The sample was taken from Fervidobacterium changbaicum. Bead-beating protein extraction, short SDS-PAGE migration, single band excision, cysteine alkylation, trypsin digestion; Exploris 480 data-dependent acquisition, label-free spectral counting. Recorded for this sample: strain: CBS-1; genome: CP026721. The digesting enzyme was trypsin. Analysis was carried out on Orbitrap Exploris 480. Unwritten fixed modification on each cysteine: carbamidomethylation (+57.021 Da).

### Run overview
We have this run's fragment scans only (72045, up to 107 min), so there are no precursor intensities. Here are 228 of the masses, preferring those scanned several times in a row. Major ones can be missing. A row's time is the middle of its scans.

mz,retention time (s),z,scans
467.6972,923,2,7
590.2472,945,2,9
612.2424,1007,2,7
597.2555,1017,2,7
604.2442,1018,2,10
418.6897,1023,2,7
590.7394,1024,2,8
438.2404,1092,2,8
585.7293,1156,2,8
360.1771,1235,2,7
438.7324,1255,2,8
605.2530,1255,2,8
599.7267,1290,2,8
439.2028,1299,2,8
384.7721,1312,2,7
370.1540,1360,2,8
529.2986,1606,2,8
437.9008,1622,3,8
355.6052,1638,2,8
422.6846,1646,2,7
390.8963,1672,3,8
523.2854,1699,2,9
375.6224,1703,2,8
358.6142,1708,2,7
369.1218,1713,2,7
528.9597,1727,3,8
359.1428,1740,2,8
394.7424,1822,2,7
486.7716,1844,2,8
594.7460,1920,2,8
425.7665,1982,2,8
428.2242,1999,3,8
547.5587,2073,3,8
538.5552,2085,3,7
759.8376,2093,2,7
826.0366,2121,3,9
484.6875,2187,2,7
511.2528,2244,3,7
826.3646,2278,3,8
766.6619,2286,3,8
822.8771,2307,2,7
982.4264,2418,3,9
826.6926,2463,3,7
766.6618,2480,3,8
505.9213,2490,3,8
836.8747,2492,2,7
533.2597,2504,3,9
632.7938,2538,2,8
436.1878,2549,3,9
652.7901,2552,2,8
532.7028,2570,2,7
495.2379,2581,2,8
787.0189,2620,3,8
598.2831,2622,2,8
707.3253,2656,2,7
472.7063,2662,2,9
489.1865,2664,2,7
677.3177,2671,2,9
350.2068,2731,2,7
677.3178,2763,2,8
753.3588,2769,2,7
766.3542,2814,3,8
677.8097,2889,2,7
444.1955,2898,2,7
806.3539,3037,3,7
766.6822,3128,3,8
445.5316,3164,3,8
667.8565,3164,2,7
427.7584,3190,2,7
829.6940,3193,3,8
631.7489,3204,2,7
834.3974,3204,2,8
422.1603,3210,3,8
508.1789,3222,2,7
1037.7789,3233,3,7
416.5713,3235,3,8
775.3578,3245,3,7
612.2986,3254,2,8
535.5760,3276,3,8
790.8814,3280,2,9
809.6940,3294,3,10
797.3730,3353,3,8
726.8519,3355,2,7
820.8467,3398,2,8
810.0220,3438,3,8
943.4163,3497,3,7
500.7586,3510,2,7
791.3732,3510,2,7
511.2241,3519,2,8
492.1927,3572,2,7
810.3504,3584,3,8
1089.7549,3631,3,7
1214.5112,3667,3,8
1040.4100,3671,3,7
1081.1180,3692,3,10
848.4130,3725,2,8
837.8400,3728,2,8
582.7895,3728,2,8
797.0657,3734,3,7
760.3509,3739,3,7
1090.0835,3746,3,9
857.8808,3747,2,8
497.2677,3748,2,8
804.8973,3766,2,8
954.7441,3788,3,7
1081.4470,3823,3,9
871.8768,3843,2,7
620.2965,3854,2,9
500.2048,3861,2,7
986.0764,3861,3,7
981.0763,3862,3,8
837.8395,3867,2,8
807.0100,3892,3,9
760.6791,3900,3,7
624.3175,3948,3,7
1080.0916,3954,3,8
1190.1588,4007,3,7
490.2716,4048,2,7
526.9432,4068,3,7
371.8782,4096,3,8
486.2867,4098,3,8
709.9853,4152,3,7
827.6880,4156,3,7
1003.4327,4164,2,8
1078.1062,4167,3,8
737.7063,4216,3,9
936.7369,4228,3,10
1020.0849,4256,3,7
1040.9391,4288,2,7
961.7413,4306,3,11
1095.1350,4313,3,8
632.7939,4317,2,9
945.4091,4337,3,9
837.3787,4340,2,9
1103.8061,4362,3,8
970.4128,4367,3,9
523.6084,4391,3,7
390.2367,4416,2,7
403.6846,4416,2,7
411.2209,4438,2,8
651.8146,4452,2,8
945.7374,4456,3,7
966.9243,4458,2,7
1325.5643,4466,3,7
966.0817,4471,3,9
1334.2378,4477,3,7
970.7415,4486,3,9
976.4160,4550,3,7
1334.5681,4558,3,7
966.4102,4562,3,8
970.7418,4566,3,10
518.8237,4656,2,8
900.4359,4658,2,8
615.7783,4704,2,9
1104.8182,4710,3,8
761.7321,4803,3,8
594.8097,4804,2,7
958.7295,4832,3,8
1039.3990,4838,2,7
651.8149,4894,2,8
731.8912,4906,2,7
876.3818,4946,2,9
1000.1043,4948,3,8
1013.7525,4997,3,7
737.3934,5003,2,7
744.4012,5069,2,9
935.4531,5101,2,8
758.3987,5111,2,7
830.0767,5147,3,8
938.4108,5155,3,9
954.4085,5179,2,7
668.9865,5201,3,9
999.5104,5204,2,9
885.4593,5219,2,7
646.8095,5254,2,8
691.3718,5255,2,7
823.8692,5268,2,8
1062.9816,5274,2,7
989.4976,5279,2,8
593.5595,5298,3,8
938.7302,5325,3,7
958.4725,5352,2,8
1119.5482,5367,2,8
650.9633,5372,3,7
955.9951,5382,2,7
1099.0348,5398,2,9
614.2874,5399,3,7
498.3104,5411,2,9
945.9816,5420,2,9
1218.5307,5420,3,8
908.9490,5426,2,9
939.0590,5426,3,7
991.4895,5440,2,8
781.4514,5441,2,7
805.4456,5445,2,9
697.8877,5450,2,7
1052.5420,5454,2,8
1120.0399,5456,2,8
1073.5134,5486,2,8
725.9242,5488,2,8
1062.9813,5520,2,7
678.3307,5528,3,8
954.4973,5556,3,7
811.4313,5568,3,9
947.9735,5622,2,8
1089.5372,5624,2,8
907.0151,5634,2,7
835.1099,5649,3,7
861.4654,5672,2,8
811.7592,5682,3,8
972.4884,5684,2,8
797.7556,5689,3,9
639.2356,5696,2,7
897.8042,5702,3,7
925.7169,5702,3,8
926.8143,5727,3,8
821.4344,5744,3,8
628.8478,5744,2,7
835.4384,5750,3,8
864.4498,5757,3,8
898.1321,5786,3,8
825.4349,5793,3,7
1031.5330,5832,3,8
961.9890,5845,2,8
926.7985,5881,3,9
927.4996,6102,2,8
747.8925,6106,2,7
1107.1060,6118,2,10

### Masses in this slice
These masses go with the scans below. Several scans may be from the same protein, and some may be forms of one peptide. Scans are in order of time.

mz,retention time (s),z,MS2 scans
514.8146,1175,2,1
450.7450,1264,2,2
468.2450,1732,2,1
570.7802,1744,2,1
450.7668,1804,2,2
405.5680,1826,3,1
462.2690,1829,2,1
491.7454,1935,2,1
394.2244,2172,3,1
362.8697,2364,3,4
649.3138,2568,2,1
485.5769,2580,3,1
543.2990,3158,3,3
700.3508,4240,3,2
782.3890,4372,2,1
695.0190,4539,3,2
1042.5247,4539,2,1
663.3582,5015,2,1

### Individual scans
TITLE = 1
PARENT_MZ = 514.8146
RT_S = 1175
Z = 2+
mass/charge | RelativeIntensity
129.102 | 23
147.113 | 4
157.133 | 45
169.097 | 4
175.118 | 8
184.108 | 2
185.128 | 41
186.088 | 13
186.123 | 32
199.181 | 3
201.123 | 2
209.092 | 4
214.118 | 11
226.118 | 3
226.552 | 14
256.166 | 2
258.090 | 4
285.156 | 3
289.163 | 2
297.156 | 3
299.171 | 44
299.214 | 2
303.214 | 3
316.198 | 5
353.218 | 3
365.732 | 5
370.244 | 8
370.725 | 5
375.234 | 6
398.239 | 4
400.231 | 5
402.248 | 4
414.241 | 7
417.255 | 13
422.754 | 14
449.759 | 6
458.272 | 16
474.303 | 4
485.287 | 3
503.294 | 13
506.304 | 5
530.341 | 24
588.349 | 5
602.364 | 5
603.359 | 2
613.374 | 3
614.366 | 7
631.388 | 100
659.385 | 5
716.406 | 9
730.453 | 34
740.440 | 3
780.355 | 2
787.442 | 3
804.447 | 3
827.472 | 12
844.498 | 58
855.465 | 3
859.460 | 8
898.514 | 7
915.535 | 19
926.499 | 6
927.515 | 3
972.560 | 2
Fragment assignments: y1-H2O at 129.102 | y1 at 147.113 | a2 at 157.133 | b2 at 185.128 | int AN at 186.088 | int NV-CO at 186.123 | int VT at 201.123 | int NV at 214.118 | int ANV at 285.156 | b3 at 299.171 | y2 at 303.214 | y5^2 at 316.198 | y6^2 at 365.732 | a4 at 370.244 | b4 at 398.239 | y3-NH3 at 400.231 | y7-NH3^2 at 414.241 | y3 at 417.255 | y7^2 at 422.754 | y8-NH3^2 at 449.759 | y8^2 at 458.272 | prec-NH3^2 at 506.304 | y4 at 530.341 | y5-H2O at 613.374 | y5-NH3 at 614.366 | y5 at 631.388 | y6 at 730.453 | y7-NH3 at 827.472 | y7 at 844.498 | y8-NH3 at 898.514 | y8 at 915.535
Peptide call: LANVTINRK
Estimated confidence: confident

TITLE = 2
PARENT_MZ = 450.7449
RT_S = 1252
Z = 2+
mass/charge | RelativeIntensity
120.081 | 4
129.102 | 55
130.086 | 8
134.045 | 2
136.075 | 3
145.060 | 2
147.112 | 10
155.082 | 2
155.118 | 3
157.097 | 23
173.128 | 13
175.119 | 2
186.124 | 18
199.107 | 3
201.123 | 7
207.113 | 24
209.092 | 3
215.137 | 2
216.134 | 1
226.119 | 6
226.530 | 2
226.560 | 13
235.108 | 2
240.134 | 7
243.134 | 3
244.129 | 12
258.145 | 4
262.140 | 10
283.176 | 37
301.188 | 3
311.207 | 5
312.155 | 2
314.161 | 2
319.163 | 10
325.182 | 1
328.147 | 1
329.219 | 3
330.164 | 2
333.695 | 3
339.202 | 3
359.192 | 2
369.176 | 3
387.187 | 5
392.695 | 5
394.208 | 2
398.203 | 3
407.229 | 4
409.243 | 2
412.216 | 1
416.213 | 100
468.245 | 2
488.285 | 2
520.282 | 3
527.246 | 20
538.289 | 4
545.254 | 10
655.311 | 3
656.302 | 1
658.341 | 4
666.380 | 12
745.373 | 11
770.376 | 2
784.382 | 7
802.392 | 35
Fragment assignments: immonium F at 120.081 | y1-H2O at 129.102 | y1-NH3 at 130.086 | immonium Y at 136.075 | y1 at 147.112 | a2 at 207.113 | b2 at 235.108 | y5-NH3^2 at 325.182 | y5^2 at 333.695 | b6-NH3^2 at 369.176 | y6^2 at 407.229 | y3 at 409.243 | y4-H2O at 520.282 | y4 at 538.289 | b5 at 655.311 | y5 at 666.380
Peptide call: SFKEYVK
Estimated confidence: fairly confident

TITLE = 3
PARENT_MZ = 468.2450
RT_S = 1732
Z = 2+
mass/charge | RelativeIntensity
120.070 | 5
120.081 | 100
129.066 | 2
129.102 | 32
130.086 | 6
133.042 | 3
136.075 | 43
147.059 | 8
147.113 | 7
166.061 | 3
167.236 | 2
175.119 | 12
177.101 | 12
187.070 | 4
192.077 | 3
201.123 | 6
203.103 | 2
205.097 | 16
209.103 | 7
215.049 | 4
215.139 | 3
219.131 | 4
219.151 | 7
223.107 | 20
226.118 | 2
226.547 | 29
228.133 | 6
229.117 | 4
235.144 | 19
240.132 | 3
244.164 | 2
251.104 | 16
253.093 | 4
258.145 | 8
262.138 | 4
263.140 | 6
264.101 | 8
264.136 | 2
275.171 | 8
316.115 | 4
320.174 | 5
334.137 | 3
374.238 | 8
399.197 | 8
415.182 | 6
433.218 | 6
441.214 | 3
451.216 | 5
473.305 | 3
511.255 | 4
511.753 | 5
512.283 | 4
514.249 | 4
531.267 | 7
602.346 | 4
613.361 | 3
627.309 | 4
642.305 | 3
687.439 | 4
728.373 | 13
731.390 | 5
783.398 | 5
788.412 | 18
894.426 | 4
Fragment assignments: immonium F at 120.081 | y1-H2O at 129.102 | y1-NH3 at 130.086 | y1 at 147.113 | a2 at 177.101 | b2 at 205.097 | y2-NH3 at 258.145 | y2 at 275.171 | int GEE at 316.115 | b3 at 334.137 | y3 at 374.238 | int GEEV at 415.182 | y4 at 473.305 | y5 at 602.346 | y6 at 731.390 | y7 at 788.412
Peptide call: FGEEVVQK
Estimated confidence: confident

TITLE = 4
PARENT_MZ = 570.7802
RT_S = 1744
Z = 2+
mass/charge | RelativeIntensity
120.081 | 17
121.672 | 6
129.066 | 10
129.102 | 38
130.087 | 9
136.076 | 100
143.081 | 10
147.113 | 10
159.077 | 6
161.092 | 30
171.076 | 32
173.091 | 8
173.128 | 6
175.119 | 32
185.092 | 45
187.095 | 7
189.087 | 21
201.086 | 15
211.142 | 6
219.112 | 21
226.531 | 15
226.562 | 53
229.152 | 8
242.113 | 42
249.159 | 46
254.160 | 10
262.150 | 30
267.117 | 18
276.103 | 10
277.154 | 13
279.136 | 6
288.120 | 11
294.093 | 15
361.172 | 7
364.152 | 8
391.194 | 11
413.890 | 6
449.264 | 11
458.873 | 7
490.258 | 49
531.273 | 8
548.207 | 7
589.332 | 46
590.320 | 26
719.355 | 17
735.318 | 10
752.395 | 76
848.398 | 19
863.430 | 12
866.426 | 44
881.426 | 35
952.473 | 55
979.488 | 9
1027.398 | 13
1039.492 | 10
Fragment assignments: immonium Y at 136.076 | int SA at 159.077 | a2 at 161.092 | b2-H2O at 171.076 | int AE-CO at 173.091 | y1 at 175.119 | b2 at 189.087 | int AE at 201.086 | b3-H2O at 242.113 | y2 at 262.150 | int SAE at 288.120 | int AEY at 364.152 | y3 at 391.194 | y4 at 490.258 | y5 at 589.332 | y6 at 752.395 | y7-H2O at 863.430 | y7 at 881.426 | y8 at 952.473 | y9 at 1039.492
Peptide call: TSAEYVVESR
Estimated confidence: confident

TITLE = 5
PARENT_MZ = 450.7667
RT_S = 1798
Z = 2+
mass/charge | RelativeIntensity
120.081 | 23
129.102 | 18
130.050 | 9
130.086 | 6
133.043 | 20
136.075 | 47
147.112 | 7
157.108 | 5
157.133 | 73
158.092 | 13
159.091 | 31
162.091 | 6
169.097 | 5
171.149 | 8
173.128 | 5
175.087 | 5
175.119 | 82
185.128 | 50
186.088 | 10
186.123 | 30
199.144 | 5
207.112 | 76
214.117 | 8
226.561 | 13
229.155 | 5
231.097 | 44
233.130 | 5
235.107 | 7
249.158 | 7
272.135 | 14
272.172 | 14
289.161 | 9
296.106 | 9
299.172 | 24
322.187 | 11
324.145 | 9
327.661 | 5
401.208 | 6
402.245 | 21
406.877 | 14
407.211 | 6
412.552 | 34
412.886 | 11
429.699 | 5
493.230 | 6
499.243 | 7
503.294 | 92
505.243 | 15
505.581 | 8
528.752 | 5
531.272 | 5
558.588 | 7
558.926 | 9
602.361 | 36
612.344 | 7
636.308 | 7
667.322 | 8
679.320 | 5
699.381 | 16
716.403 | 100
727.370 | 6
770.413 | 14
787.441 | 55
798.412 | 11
Against scan 1, this peptide measures about 128.10 Da lighter. Shared peaks include scan 1's b2 and b3. Moved by the same mass: that scan's y2 to 175.119 (y1 here), y3 to 289.161 (y2 here), y4 to 402.245 (y3 here), y5 to 503.294 (y4 here), y6 to 602.361 (y5 here).
Fragment assignments: y1-H2O at 157.108 | a2 at 157.133 | y1-NH3 at 158.092 | y1 at 175.119 | b2 at 185.128 | int AN at 186.088 | int NV-CO at 186.123 | int NV at 214.117 | y2-NH3 at 272.135 | y2 at 289.161 | b3 at 299.172 | y3 at 402.245 | y4 at 503.294 | y5 at 602.361 | y6-NH3 at 699.381 | y6 at 716.403 | y7-NH3 at 770.413 | y7 at 787.441
Peptide call: LANVTINR
Estimated confidence: confident

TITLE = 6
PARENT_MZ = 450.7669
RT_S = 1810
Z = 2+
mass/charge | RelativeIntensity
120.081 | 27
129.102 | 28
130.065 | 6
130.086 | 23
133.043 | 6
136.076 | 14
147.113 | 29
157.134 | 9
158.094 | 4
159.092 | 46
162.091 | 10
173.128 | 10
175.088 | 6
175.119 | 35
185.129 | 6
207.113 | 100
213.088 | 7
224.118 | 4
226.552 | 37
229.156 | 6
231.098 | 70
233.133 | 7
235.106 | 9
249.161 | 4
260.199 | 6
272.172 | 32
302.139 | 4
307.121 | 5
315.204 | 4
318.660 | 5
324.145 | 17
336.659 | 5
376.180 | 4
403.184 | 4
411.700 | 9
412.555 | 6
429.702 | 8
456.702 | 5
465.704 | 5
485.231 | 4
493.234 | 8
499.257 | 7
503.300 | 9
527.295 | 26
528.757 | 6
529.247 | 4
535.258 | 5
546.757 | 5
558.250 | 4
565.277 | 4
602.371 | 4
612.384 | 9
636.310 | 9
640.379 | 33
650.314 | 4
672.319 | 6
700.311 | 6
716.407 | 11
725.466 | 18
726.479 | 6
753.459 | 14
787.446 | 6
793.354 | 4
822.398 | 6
The same precursor as scan 5 and at about the same time. Recurring here: scan 5's b2, y1, y4, y5, y6 and y7.
Fragment assignments: a2 at 157.134 | y1-NH3 at 158.094 | y1 at 175.119 | b2 at 185.129 | y4 at 503.300 | y5 at 602.371 | b6 at 612.384 | y6 at 716.407 | y7 at 787.446
Peptide call: LANVTINR
Estimated confidence: fairly confident

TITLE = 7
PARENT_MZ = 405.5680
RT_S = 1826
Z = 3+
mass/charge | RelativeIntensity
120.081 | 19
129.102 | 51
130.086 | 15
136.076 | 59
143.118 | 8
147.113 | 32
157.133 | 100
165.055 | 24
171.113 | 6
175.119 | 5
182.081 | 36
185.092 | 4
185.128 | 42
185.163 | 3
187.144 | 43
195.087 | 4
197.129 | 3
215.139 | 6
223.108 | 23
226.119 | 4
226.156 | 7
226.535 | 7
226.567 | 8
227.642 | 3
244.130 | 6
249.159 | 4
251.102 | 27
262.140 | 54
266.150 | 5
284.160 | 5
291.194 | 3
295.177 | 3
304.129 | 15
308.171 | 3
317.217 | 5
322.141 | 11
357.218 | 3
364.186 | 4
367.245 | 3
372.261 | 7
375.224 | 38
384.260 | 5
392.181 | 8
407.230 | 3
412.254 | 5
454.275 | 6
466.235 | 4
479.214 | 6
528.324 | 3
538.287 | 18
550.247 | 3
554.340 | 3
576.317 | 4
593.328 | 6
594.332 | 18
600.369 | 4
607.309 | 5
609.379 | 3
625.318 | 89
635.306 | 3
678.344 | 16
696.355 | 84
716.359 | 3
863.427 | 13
Fragment assignments: nothing assigned
Peptide call: unidentified

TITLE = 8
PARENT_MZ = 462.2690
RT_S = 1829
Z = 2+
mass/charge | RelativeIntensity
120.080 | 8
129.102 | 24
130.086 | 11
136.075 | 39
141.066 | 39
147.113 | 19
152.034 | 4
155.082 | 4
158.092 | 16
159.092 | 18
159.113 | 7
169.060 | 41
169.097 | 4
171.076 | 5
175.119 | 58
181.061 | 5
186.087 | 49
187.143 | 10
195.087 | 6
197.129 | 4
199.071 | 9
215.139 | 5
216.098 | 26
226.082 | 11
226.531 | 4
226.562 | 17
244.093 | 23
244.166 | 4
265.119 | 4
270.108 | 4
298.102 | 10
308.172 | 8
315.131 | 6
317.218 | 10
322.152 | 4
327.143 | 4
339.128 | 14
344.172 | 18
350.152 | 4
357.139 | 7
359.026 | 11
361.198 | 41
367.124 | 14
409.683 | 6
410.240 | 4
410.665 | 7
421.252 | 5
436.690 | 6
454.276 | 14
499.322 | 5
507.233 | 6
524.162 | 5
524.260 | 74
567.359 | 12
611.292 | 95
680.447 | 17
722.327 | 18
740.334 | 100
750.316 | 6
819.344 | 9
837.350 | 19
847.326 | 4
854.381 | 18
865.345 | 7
Fragment assignments: y1-H2O at 129.102 | y1-NH3 at 130.086 | y1 at 147.113 | a2 at 216.098 | b2-H2O at 226.082 | b2 at 244.093 | y3 at 317.218 | y4 at 454.276 | y5 at 567.359 | y6 at 680.447
Peptide call: NELIHGLK
Estimated confidence: leaning

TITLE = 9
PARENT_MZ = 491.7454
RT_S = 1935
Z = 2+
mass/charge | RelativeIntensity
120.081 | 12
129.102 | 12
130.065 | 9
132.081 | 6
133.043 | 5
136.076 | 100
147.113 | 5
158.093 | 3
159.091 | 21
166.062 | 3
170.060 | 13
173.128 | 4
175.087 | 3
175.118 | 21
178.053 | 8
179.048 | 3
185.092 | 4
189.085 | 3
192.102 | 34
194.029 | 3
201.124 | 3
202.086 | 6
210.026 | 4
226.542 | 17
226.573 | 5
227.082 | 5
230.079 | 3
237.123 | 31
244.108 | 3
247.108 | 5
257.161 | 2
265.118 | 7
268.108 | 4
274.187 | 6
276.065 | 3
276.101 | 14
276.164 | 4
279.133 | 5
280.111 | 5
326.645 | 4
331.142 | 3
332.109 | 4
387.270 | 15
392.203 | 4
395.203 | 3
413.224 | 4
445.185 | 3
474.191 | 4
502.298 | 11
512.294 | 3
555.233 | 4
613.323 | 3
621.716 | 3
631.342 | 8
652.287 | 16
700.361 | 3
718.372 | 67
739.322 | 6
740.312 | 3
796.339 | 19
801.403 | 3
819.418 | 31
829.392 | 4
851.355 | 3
Fragment assignments: immonium Y at 136.076 | y1-NH3 at 158.093 | y1 at 175.118 | int TS at 189.085 | a2 at 237.123 | b2-H2O at 247.108 | y2-NH3 at 257.161 | b2 at 265.118 | y2 at 274.187 | int SED at 332.109 | y3 at 387.270 | y4 at 502.298 | y5 at 631.342 | y6-H2O at 700.361 | y6 at 718.372 | y7-H2O at 801.403 | y7 at 819.418
Peptide call: YTSEDLVR
Estimated confidence: confident

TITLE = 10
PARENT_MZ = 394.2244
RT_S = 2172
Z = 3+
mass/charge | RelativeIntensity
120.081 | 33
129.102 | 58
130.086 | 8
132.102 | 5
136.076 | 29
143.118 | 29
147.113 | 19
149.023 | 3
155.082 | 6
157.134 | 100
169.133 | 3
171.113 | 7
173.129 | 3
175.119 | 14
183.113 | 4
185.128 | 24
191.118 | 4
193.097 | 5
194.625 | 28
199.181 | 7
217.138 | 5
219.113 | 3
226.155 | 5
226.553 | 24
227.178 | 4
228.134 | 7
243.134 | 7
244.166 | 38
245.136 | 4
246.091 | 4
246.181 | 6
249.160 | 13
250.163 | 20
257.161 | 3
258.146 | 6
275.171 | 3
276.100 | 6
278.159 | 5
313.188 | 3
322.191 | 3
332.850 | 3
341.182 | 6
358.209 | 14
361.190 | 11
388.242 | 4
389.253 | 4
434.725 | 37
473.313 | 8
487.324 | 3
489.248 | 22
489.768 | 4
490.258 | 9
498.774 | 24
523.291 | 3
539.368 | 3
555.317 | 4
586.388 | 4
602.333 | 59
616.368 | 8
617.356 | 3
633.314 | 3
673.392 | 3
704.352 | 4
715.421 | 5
Fragment assignments: immonium F at 120.081 | a2 at 157.134 | y1 at 175.119 | b2 at 185.128 | y3^2 at 194.625 | y4-H2O^2 at 243.134 | b5-H2O^2 at 257.161 | y8^3 at 332.850 | y6^2 at 361.190 | y3 at 388.242 | int LKF at 389.253 | y7^2 at 434.725 | y8-H2O^2 at 489.768 | y8-NH3^2 at 490.258 | y8^2 at 498.774 | y9^2 at 555.317 | y5-NH3 at 633.314 | y6-NH3 at 704.352
Peptide call: ALKFAFDGRR
Estimated confidence: fairly confident
Likely co-fragmented peptide: ALLMNPK (2+, m/z 393.73): y1 at 147.113 | y2 at 244.166 | y3 at 358.209 | y4 at 489.248 | y5 at 602.333 | y6 at 715.421

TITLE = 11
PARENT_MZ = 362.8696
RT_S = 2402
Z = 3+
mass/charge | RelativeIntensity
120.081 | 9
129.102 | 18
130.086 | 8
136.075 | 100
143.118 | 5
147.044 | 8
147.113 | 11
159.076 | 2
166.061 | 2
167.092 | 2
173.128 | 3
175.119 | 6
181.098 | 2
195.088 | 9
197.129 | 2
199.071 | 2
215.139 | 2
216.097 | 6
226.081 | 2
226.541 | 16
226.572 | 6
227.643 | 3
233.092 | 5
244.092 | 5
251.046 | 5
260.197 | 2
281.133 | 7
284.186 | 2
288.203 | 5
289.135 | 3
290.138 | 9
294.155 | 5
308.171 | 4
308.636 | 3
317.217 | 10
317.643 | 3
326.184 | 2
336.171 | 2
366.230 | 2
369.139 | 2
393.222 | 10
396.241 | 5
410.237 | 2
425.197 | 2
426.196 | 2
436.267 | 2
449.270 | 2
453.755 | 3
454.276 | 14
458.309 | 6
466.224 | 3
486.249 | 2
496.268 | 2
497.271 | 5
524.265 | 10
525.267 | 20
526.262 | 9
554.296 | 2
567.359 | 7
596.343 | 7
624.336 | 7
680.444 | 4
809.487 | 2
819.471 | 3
Fragment assignments: y1-H2O at 129.102 | y1-NH3 at 130.086 | immonium Y at 136.075 | y1 at 147.113 | y4^2 at 227.643 | y2 at 260.197 | y5^2 at 284.186 | int IHG at 308.171 | y3 at 317.217 | y7-H2O^2 at 396.241 | y4-H2O at 436.267 | y8-NH3^2 at 453.755 | y4 at 454.276 | y5 at 567.359 | y6 at 680.444 | y7 at 809.487
Peptide call: YNELIHGLK
Estimated confidence: confident

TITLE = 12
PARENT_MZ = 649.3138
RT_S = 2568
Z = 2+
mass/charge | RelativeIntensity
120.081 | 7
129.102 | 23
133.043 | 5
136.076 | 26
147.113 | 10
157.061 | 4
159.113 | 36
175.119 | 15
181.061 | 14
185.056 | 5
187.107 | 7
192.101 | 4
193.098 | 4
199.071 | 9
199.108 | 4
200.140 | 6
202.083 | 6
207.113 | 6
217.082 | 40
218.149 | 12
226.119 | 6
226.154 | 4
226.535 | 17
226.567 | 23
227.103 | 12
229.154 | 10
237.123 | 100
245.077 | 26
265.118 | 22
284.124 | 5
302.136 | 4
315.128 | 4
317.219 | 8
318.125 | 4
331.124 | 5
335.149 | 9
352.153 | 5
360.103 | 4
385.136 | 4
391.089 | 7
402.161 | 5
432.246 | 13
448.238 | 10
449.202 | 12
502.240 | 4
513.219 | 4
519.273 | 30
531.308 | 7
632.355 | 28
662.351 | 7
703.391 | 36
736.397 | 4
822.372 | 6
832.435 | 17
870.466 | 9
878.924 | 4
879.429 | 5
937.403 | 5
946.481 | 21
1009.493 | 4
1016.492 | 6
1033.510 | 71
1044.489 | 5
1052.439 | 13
Fragment assignments: immonium C(cam) at 133.043 | immonium Y at 136.076 | y1 at 175.119 | int SN at 202.083 | a2 at 237.123 | b2 at 265.118 | int NEA at 315.128 | y2-NH3 at 318.125 | int SNE at 331.124 | y2 at 335.149 | b3 at 352.153 | int SNEA at 402.161 | y3 at 448.238 | y4-NH3 at 502.240 | y4 at 519.273 | y5 at 632.355 | y6 at 703.391 | y7 at 832.435 | y8 at 946.481 | y9-NH3 at 1016.492 | y9 at 1033.510
Peptide call: TYSNEAIAICR
Estimated confidence: confident

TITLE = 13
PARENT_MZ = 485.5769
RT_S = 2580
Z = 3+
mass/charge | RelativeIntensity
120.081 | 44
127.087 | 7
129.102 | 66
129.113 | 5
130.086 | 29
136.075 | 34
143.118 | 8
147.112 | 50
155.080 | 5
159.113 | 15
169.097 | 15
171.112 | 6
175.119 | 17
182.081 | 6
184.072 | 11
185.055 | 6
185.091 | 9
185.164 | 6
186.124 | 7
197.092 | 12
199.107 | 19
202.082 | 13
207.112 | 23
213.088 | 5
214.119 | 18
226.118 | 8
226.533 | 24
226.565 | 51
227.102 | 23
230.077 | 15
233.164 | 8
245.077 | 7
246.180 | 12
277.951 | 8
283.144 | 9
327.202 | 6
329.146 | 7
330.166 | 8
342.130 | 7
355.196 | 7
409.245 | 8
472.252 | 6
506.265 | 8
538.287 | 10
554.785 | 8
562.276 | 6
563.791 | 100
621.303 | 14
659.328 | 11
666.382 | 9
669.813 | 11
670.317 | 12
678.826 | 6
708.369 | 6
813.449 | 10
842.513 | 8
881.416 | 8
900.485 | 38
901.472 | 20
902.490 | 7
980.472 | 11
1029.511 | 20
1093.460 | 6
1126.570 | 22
Against scan 2, this peptide measures about 554.23 Da heavier. The peaks in common include that scan's y1, y3, y4 and y5.
Fragment assignments: immonium F at 120.081 | y1-H2O at 129.102 | y1-NH3 at 130.086 | immonium Y at 136.075 | y1 at 147.112 | int DP-CO at 185.091 | a2 at 186.124 | b2-NH3 at 197.092 | int PE-CO at 199.107 | int ND-CO at 202.082 | int DP at 213.088 | b2 at 214.119 | int PE at 227.102 | int ND at 230.077 | y2 at 246.180 | b3 at 329.146 | int DPE at 342.130 | y3 at 409.245 | y8-H2O^2 at 506.265 | y4 at 538.287 | y9-H2O^2 at 554.785 | y9^2 at 563.791 | y10^2 at 621.303 | y5 at 666.382 | y11-NH3^2 at 669.813 | y11-NH3^2+i at 670.317 | y6 at 813.449 | y7 at 900.485 | y8 at 1029.511 | y9 at 1126.570
Peptide call: VNDPESFKEYVK
Estimated confidence: confident

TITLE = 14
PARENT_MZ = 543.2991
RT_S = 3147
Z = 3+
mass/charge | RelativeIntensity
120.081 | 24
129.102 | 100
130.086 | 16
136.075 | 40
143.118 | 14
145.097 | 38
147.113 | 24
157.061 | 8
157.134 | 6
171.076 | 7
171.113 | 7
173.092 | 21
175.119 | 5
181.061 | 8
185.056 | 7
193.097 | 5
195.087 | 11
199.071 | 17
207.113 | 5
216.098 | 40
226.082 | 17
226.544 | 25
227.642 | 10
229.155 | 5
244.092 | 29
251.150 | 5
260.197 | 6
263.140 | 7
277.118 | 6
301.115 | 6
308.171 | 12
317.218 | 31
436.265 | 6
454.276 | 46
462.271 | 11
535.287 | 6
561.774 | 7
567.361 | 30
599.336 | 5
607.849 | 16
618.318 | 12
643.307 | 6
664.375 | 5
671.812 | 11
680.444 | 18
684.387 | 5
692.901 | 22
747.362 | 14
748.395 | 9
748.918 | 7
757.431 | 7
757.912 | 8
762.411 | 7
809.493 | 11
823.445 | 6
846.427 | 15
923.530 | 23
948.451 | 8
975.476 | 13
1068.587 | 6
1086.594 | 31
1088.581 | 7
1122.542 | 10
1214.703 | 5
Against scan 11, the neutral mass is about 541.29 Da heavier. Shared peaks include scan 11's y1, y2, y3, y4, y4^2, y5, y6 and y7.
Fragment assignments: y1-H2O at 129.102 | y1-NH3 at 130.086 | immonium Y at 136.075 | int GL-CO at 143.118 | y1 at 147.113 | int GL at 171.113 | int HG at 195.087 | a2 at 216.098 | b2-H2O at 226.082 | y4^2 at 227.642 | b2 at 244.092 | int IH at 251.150 | y2 at 260.197 | b5-NH3^2 at 263.140 | b3 at 301.115 | int IHG at 308.171 | y3 at 317.218 | y4-H2O at 436.265 | y4 at 454.276 | y8^2 at 462.271 | y9-NH3^2 at 535.287 | y5 at 567.361 | y10-NH3^2 at 599.336 | y10^2 at 607.849 | y6 at 680.444 | y12-NH3^2 at 684.387 | y12^2 at 692.901 | y13-NH3^2 at 748.918 | y13^2 at 757.431 | y7 at 809.493 | y8 at 923.530 | b8 at 948.451 | y9-H2O at 1068.587 | y9 at 1086.594 | y10 at 1214.703
Peptide call: NEGLKYNELIHGLK
Estimated confidence: confident

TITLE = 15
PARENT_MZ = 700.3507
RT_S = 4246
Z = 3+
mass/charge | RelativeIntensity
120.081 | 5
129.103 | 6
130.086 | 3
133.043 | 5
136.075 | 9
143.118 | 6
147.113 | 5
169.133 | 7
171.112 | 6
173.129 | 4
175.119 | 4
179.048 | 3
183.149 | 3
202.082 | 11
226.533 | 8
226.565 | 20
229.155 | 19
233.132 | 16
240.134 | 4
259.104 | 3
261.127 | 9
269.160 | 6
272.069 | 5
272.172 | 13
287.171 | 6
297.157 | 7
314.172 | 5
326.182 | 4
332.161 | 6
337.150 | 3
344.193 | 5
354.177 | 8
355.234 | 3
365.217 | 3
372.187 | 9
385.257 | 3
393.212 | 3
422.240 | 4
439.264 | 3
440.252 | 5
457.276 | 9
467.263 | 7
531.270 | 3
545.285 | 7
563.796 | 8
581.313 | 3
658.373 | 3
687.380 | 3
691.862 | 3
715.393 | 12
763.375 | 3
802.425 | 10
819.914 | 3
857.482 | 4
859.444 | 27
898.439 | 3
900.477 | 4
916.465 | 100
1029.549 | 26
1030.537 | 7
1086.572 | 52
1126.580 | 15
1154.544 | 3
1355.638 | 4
Relative to scan 13, this peptide measures about 644.32 Da heavier. Recurring here: scan 13's y1, y7, y9 and y9^2.
Fragment assignments: immonium F at 120.081 | y1-H2O at 129.103 | y1-NH3 at 130.086 | immonium Y at 136.075 | y1 at 147.113 | y2-NH3 at 229.155 | a2 at 233.132 | b2 at 261.127 | b3 at 332.161 | y9^2 at 563.796 | y13^2 at 763.375 | y14^2 at 819.914 | y7 at 900.477 | y9 at 1126.580 | y11 at 1355.638
Peptide call: M[+15.9949]LAELAVNDPESFKEYVK
Estimated confidence: fairly confident

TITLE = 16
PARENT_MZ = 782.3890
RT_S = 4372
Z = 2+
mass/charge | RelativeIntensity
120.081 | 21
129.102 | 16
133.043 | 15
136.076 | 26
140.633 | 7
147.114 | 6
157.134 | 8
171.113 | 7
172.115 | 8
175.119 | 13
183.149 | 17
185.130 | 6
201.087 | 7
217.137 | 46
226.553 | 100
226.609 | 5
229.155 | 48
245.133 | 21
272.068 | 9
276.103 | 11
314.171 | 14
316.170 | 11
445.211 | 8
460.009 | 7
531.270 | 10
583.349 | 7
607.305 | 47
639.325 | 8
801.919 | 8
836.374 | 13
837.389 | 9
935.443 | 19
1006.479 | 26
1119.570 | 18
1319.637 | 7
Fragment assignments: immonium F at 120.081 | y1-H2O at 129.102 | y1 at 147.114 | a2 at 217.137 | b2 at 245.133 | int LAE at 314.171 | b3 at 316.170 | b4 at 445.211 | y5 at 607.305 | y7 at 836.374 | y8 at 935.443 | y9 at 1006.479 | y10 at 1119.570 | y12 at 1319.637
Peptide call: MLAELAVNDPESFK
Estimated confidence: confident

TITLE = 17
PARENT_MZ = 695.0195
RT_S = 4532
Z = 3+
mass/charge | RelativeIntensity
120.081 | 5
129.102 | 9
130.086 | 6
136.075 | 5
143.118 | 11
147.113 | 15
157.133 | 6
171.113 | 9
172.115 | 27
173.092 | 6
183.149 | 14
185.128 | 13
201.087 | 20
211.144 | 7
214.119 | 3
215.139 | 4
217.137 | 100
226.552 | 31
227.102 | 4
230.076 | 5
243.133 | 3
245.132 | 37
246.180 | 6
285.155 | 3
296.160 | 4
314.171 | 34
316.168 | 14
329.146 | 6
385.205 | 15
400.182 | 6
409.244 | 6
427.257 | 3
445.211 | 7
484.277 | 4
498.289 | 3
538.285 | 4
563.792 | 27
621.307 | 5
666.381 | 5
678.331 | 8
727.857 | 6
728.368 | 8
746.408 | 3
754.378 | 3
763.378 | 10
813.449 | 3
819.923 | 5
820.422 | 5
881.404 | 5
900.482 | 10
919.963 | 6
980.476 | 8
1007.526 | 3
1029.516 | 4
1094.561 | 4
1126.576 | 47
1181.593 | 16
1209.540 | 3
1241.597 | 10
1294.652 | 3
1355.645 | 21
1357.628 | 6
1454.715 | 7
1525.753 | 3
Against scan 15, the neutral mass is about 15.99 Da lighter. Recurring here: that scan's y1, y7, y9, y9^2, y11, y13^2 and y14^2. Shifted by that mass: that scan's b2 to 245.132, b3 to 316.168.
Fragment assignments: immonium F at 120.081 | y1-H2O at 129.102 | y1-NH3 at 130.086 | immonium Y at 136.075 | int AV-CO at 143.118 | y1 at 147.113 | int LA-CO at 157.133 | int AV at 171.113 | int AE-CO at 173.092 | int LA at 185.128 | int AE at 201.087 | int VN at 214.119 | int EL-CO at 215.139 | a2 at 217.137 | int PE at 227.102 | int ND at 230.076 | int EL at 243.133 | b2 at 245.132 | y2 at 246.180 | int AVN at 285.155 | int LAE-H2O at 296.160 | int LAE at 314.171 | b3 at 316.168 | int VND at 329.146 | int AELA at 385.205 | int AVND at 400.182 | y3 at 409.244 | int LAEL at 427.257 | b4 at 445.211 | y4 at 538.285 | y9^2 at 563.792 | y10^2 at 621.307 | y5 at 666.381 | y11^2 at 678.331 | y12^2 at 727.857 | y13-H2O^2 at 754.378 | y13^2 at 763.378 | y6 at 813.449 | y14^2 at 819.923 | y14^2+i at 820.422 | y7 at 900.482 | y16^2 at 919.963 | y8 at 1029.516 | y9 at 1126.576 | y10 at 1241.597 | y11 at 1355.645 | y12 at 1454.715 | y13 at 1525.753
Peptide call: MLAELAVNDPESFKEYVK
Estimated confidence: confident

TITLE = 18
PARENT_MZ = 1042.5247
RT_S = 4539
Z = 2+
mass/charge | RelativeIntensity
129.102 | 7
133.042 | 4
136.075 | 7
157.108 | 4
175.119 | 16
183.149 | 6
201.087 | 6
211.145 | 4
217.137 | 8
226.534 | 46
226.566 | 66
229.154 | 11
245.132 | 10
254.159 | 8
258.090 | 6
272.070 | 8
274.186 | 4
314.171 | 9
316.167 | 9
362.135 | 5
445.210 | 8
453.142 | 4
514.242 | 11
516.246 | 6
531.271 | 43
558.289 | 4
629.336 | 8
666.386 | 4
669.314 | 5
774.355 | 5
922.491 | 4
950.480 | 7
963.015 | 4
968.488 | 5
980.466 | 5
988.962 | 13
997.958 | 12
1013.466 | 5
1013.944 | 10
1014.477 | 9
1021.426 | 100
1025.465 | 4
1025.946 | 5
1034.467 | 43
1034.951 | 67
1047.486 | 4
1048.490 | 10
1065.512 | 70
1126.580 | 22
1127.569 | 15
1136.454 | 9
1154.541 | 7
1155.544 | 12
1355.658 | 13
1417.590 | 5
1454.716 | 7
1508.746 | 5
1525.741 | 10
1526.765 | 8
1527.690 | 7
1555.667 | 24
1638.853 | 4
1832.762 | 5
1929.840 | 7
Fragment assignments: y1-H2O at 129.102 | immonium Y at 136.075 | a2 at 217.137 | y2-NH3 at 229.154 | b2 at 245.132 | b3 at 316.167 | b4 at 445.210 | b5 at 558.289 | b6 at 629.336 | y5 at 666.386 | y11-H2O^2 at 669.314 | y9 at 1126.580 | y11 at 1355.658 | y12 at 1454.716 | y13-NH3 at 1508.746 | y13 at 1525.741 | y14 at 1638.853
Peptide call: MLAELAVNDPESFKEYVK at M+1
Estimated confidence: fairly confident

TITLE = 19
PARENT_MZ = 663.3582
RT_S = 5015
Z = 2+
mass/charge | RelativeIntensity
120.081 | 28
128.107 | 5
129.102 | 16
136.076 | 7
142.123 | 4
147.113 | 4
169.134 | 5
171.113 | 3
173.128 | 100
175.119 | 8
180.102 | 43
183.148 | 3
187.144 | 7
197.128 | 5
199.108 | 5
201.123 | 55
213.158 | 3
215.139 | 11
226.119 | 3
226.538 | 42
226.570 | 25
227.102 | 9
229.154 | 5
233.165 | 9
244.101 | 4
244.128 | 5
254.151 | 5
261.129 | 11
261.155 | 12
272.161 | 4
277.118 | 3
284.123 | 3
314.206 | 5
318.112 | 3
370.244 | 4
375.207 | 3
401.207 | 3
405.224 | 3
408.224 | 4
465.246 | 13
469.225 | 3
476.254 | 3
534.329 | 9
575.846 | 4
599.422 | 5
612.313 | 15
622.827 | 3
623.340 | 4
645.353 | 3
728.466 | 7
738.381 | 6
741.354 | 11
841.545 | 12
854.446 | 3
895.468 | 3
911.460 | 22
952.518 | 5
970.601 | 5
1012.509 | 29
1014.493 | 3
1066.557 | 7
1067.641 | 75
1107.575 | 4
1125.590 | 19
Fragment assignments: immonium F at 120.081 | y1-H2O at 129.102 | y1 at 147.113 | int GL at 171.113 | a2 at 173.128 | int LT-CO at 187.144 | int LT-H2O at 197.128 | b2 at 201.123 | int VL at 213.158 | int LT at 215.139 | y2-NH3 at 244.128 | int LTG-H2O at 254.151 | y2 at 261.155 | int LTG at 272.161 | int EF at 277.118 | b3 at 314.206 | y3 at 408.224 | y4 at 465.246 | y5 at 612.313 | y6 at 741.354 | y7 at 854.446 | y8 at 911.460 | y9 at 1012.509 | y10-H2O at 1107.575 | y10 at 1125.590
Peptide call: TVLTGLEFGFNK
Estimated confidence: confident

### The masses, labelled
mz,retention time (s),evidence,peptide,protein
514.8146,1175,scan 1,LANVTINRK,rplT
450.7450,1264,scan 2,SFKEYVK,rplT
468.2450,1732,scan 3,FGEEVVQK,-
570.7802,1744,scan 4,TSAEYVVESR,Dihydroorotase (A0ABX5QQ57)
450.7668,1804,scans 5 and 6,LANVTINR,rplT
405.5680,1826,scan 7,unlabelled,-
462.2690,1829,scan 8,NELIHGLK (uncertain),"rplT, if the peptide is right"
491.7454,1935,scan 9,YTSEDLVR,Dihydroorotase (A0ABX5QQ57)
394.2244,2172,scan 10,ALKFAFDGRR,rplT
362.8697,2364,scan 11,YNELIHGLK,rplT
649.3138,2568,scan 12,TYSNEAIAICR,Dihydroorotase (A0ABX5QQ57)
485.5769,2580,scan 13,VNDPESFKEYVK,rplT
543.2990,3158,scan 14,NEGLKYNELIHGLK,rplT
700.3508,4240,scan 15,M[+15.9949]LAELAVNDPESFKEYVK,rplT
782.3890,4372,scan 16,MLAELAVNDPESFK,rplT
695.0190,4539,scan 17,MLAELAVNDPESFKEYVK,rplT
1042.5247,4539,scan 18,MLAELAVNDPESFKEYVK at M+1,rplT
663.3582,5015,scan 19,TVLTGLEFGFNK,Dihydroorotase (A0ABX5QQ57)

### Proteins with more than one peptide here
- Scans 1, 2, 5, 6, 10, 11, 13, 14, 15, 16, 17 and 18: 9 peptides of Large ribosomal subunit protein bL20 (rplT, A0AAE5XDI4). These scans cover residues 41-50 and 70-110 of its 118 residues. Scan 8 may belong here too.
- Scans 4, 9, 12 and 19: 4 peptides of Dihydroorotase (CBS1_01845, A0ABX5QQ57). These scans cover residues 130-137, 172-194 and 337-346 of its 384 residues.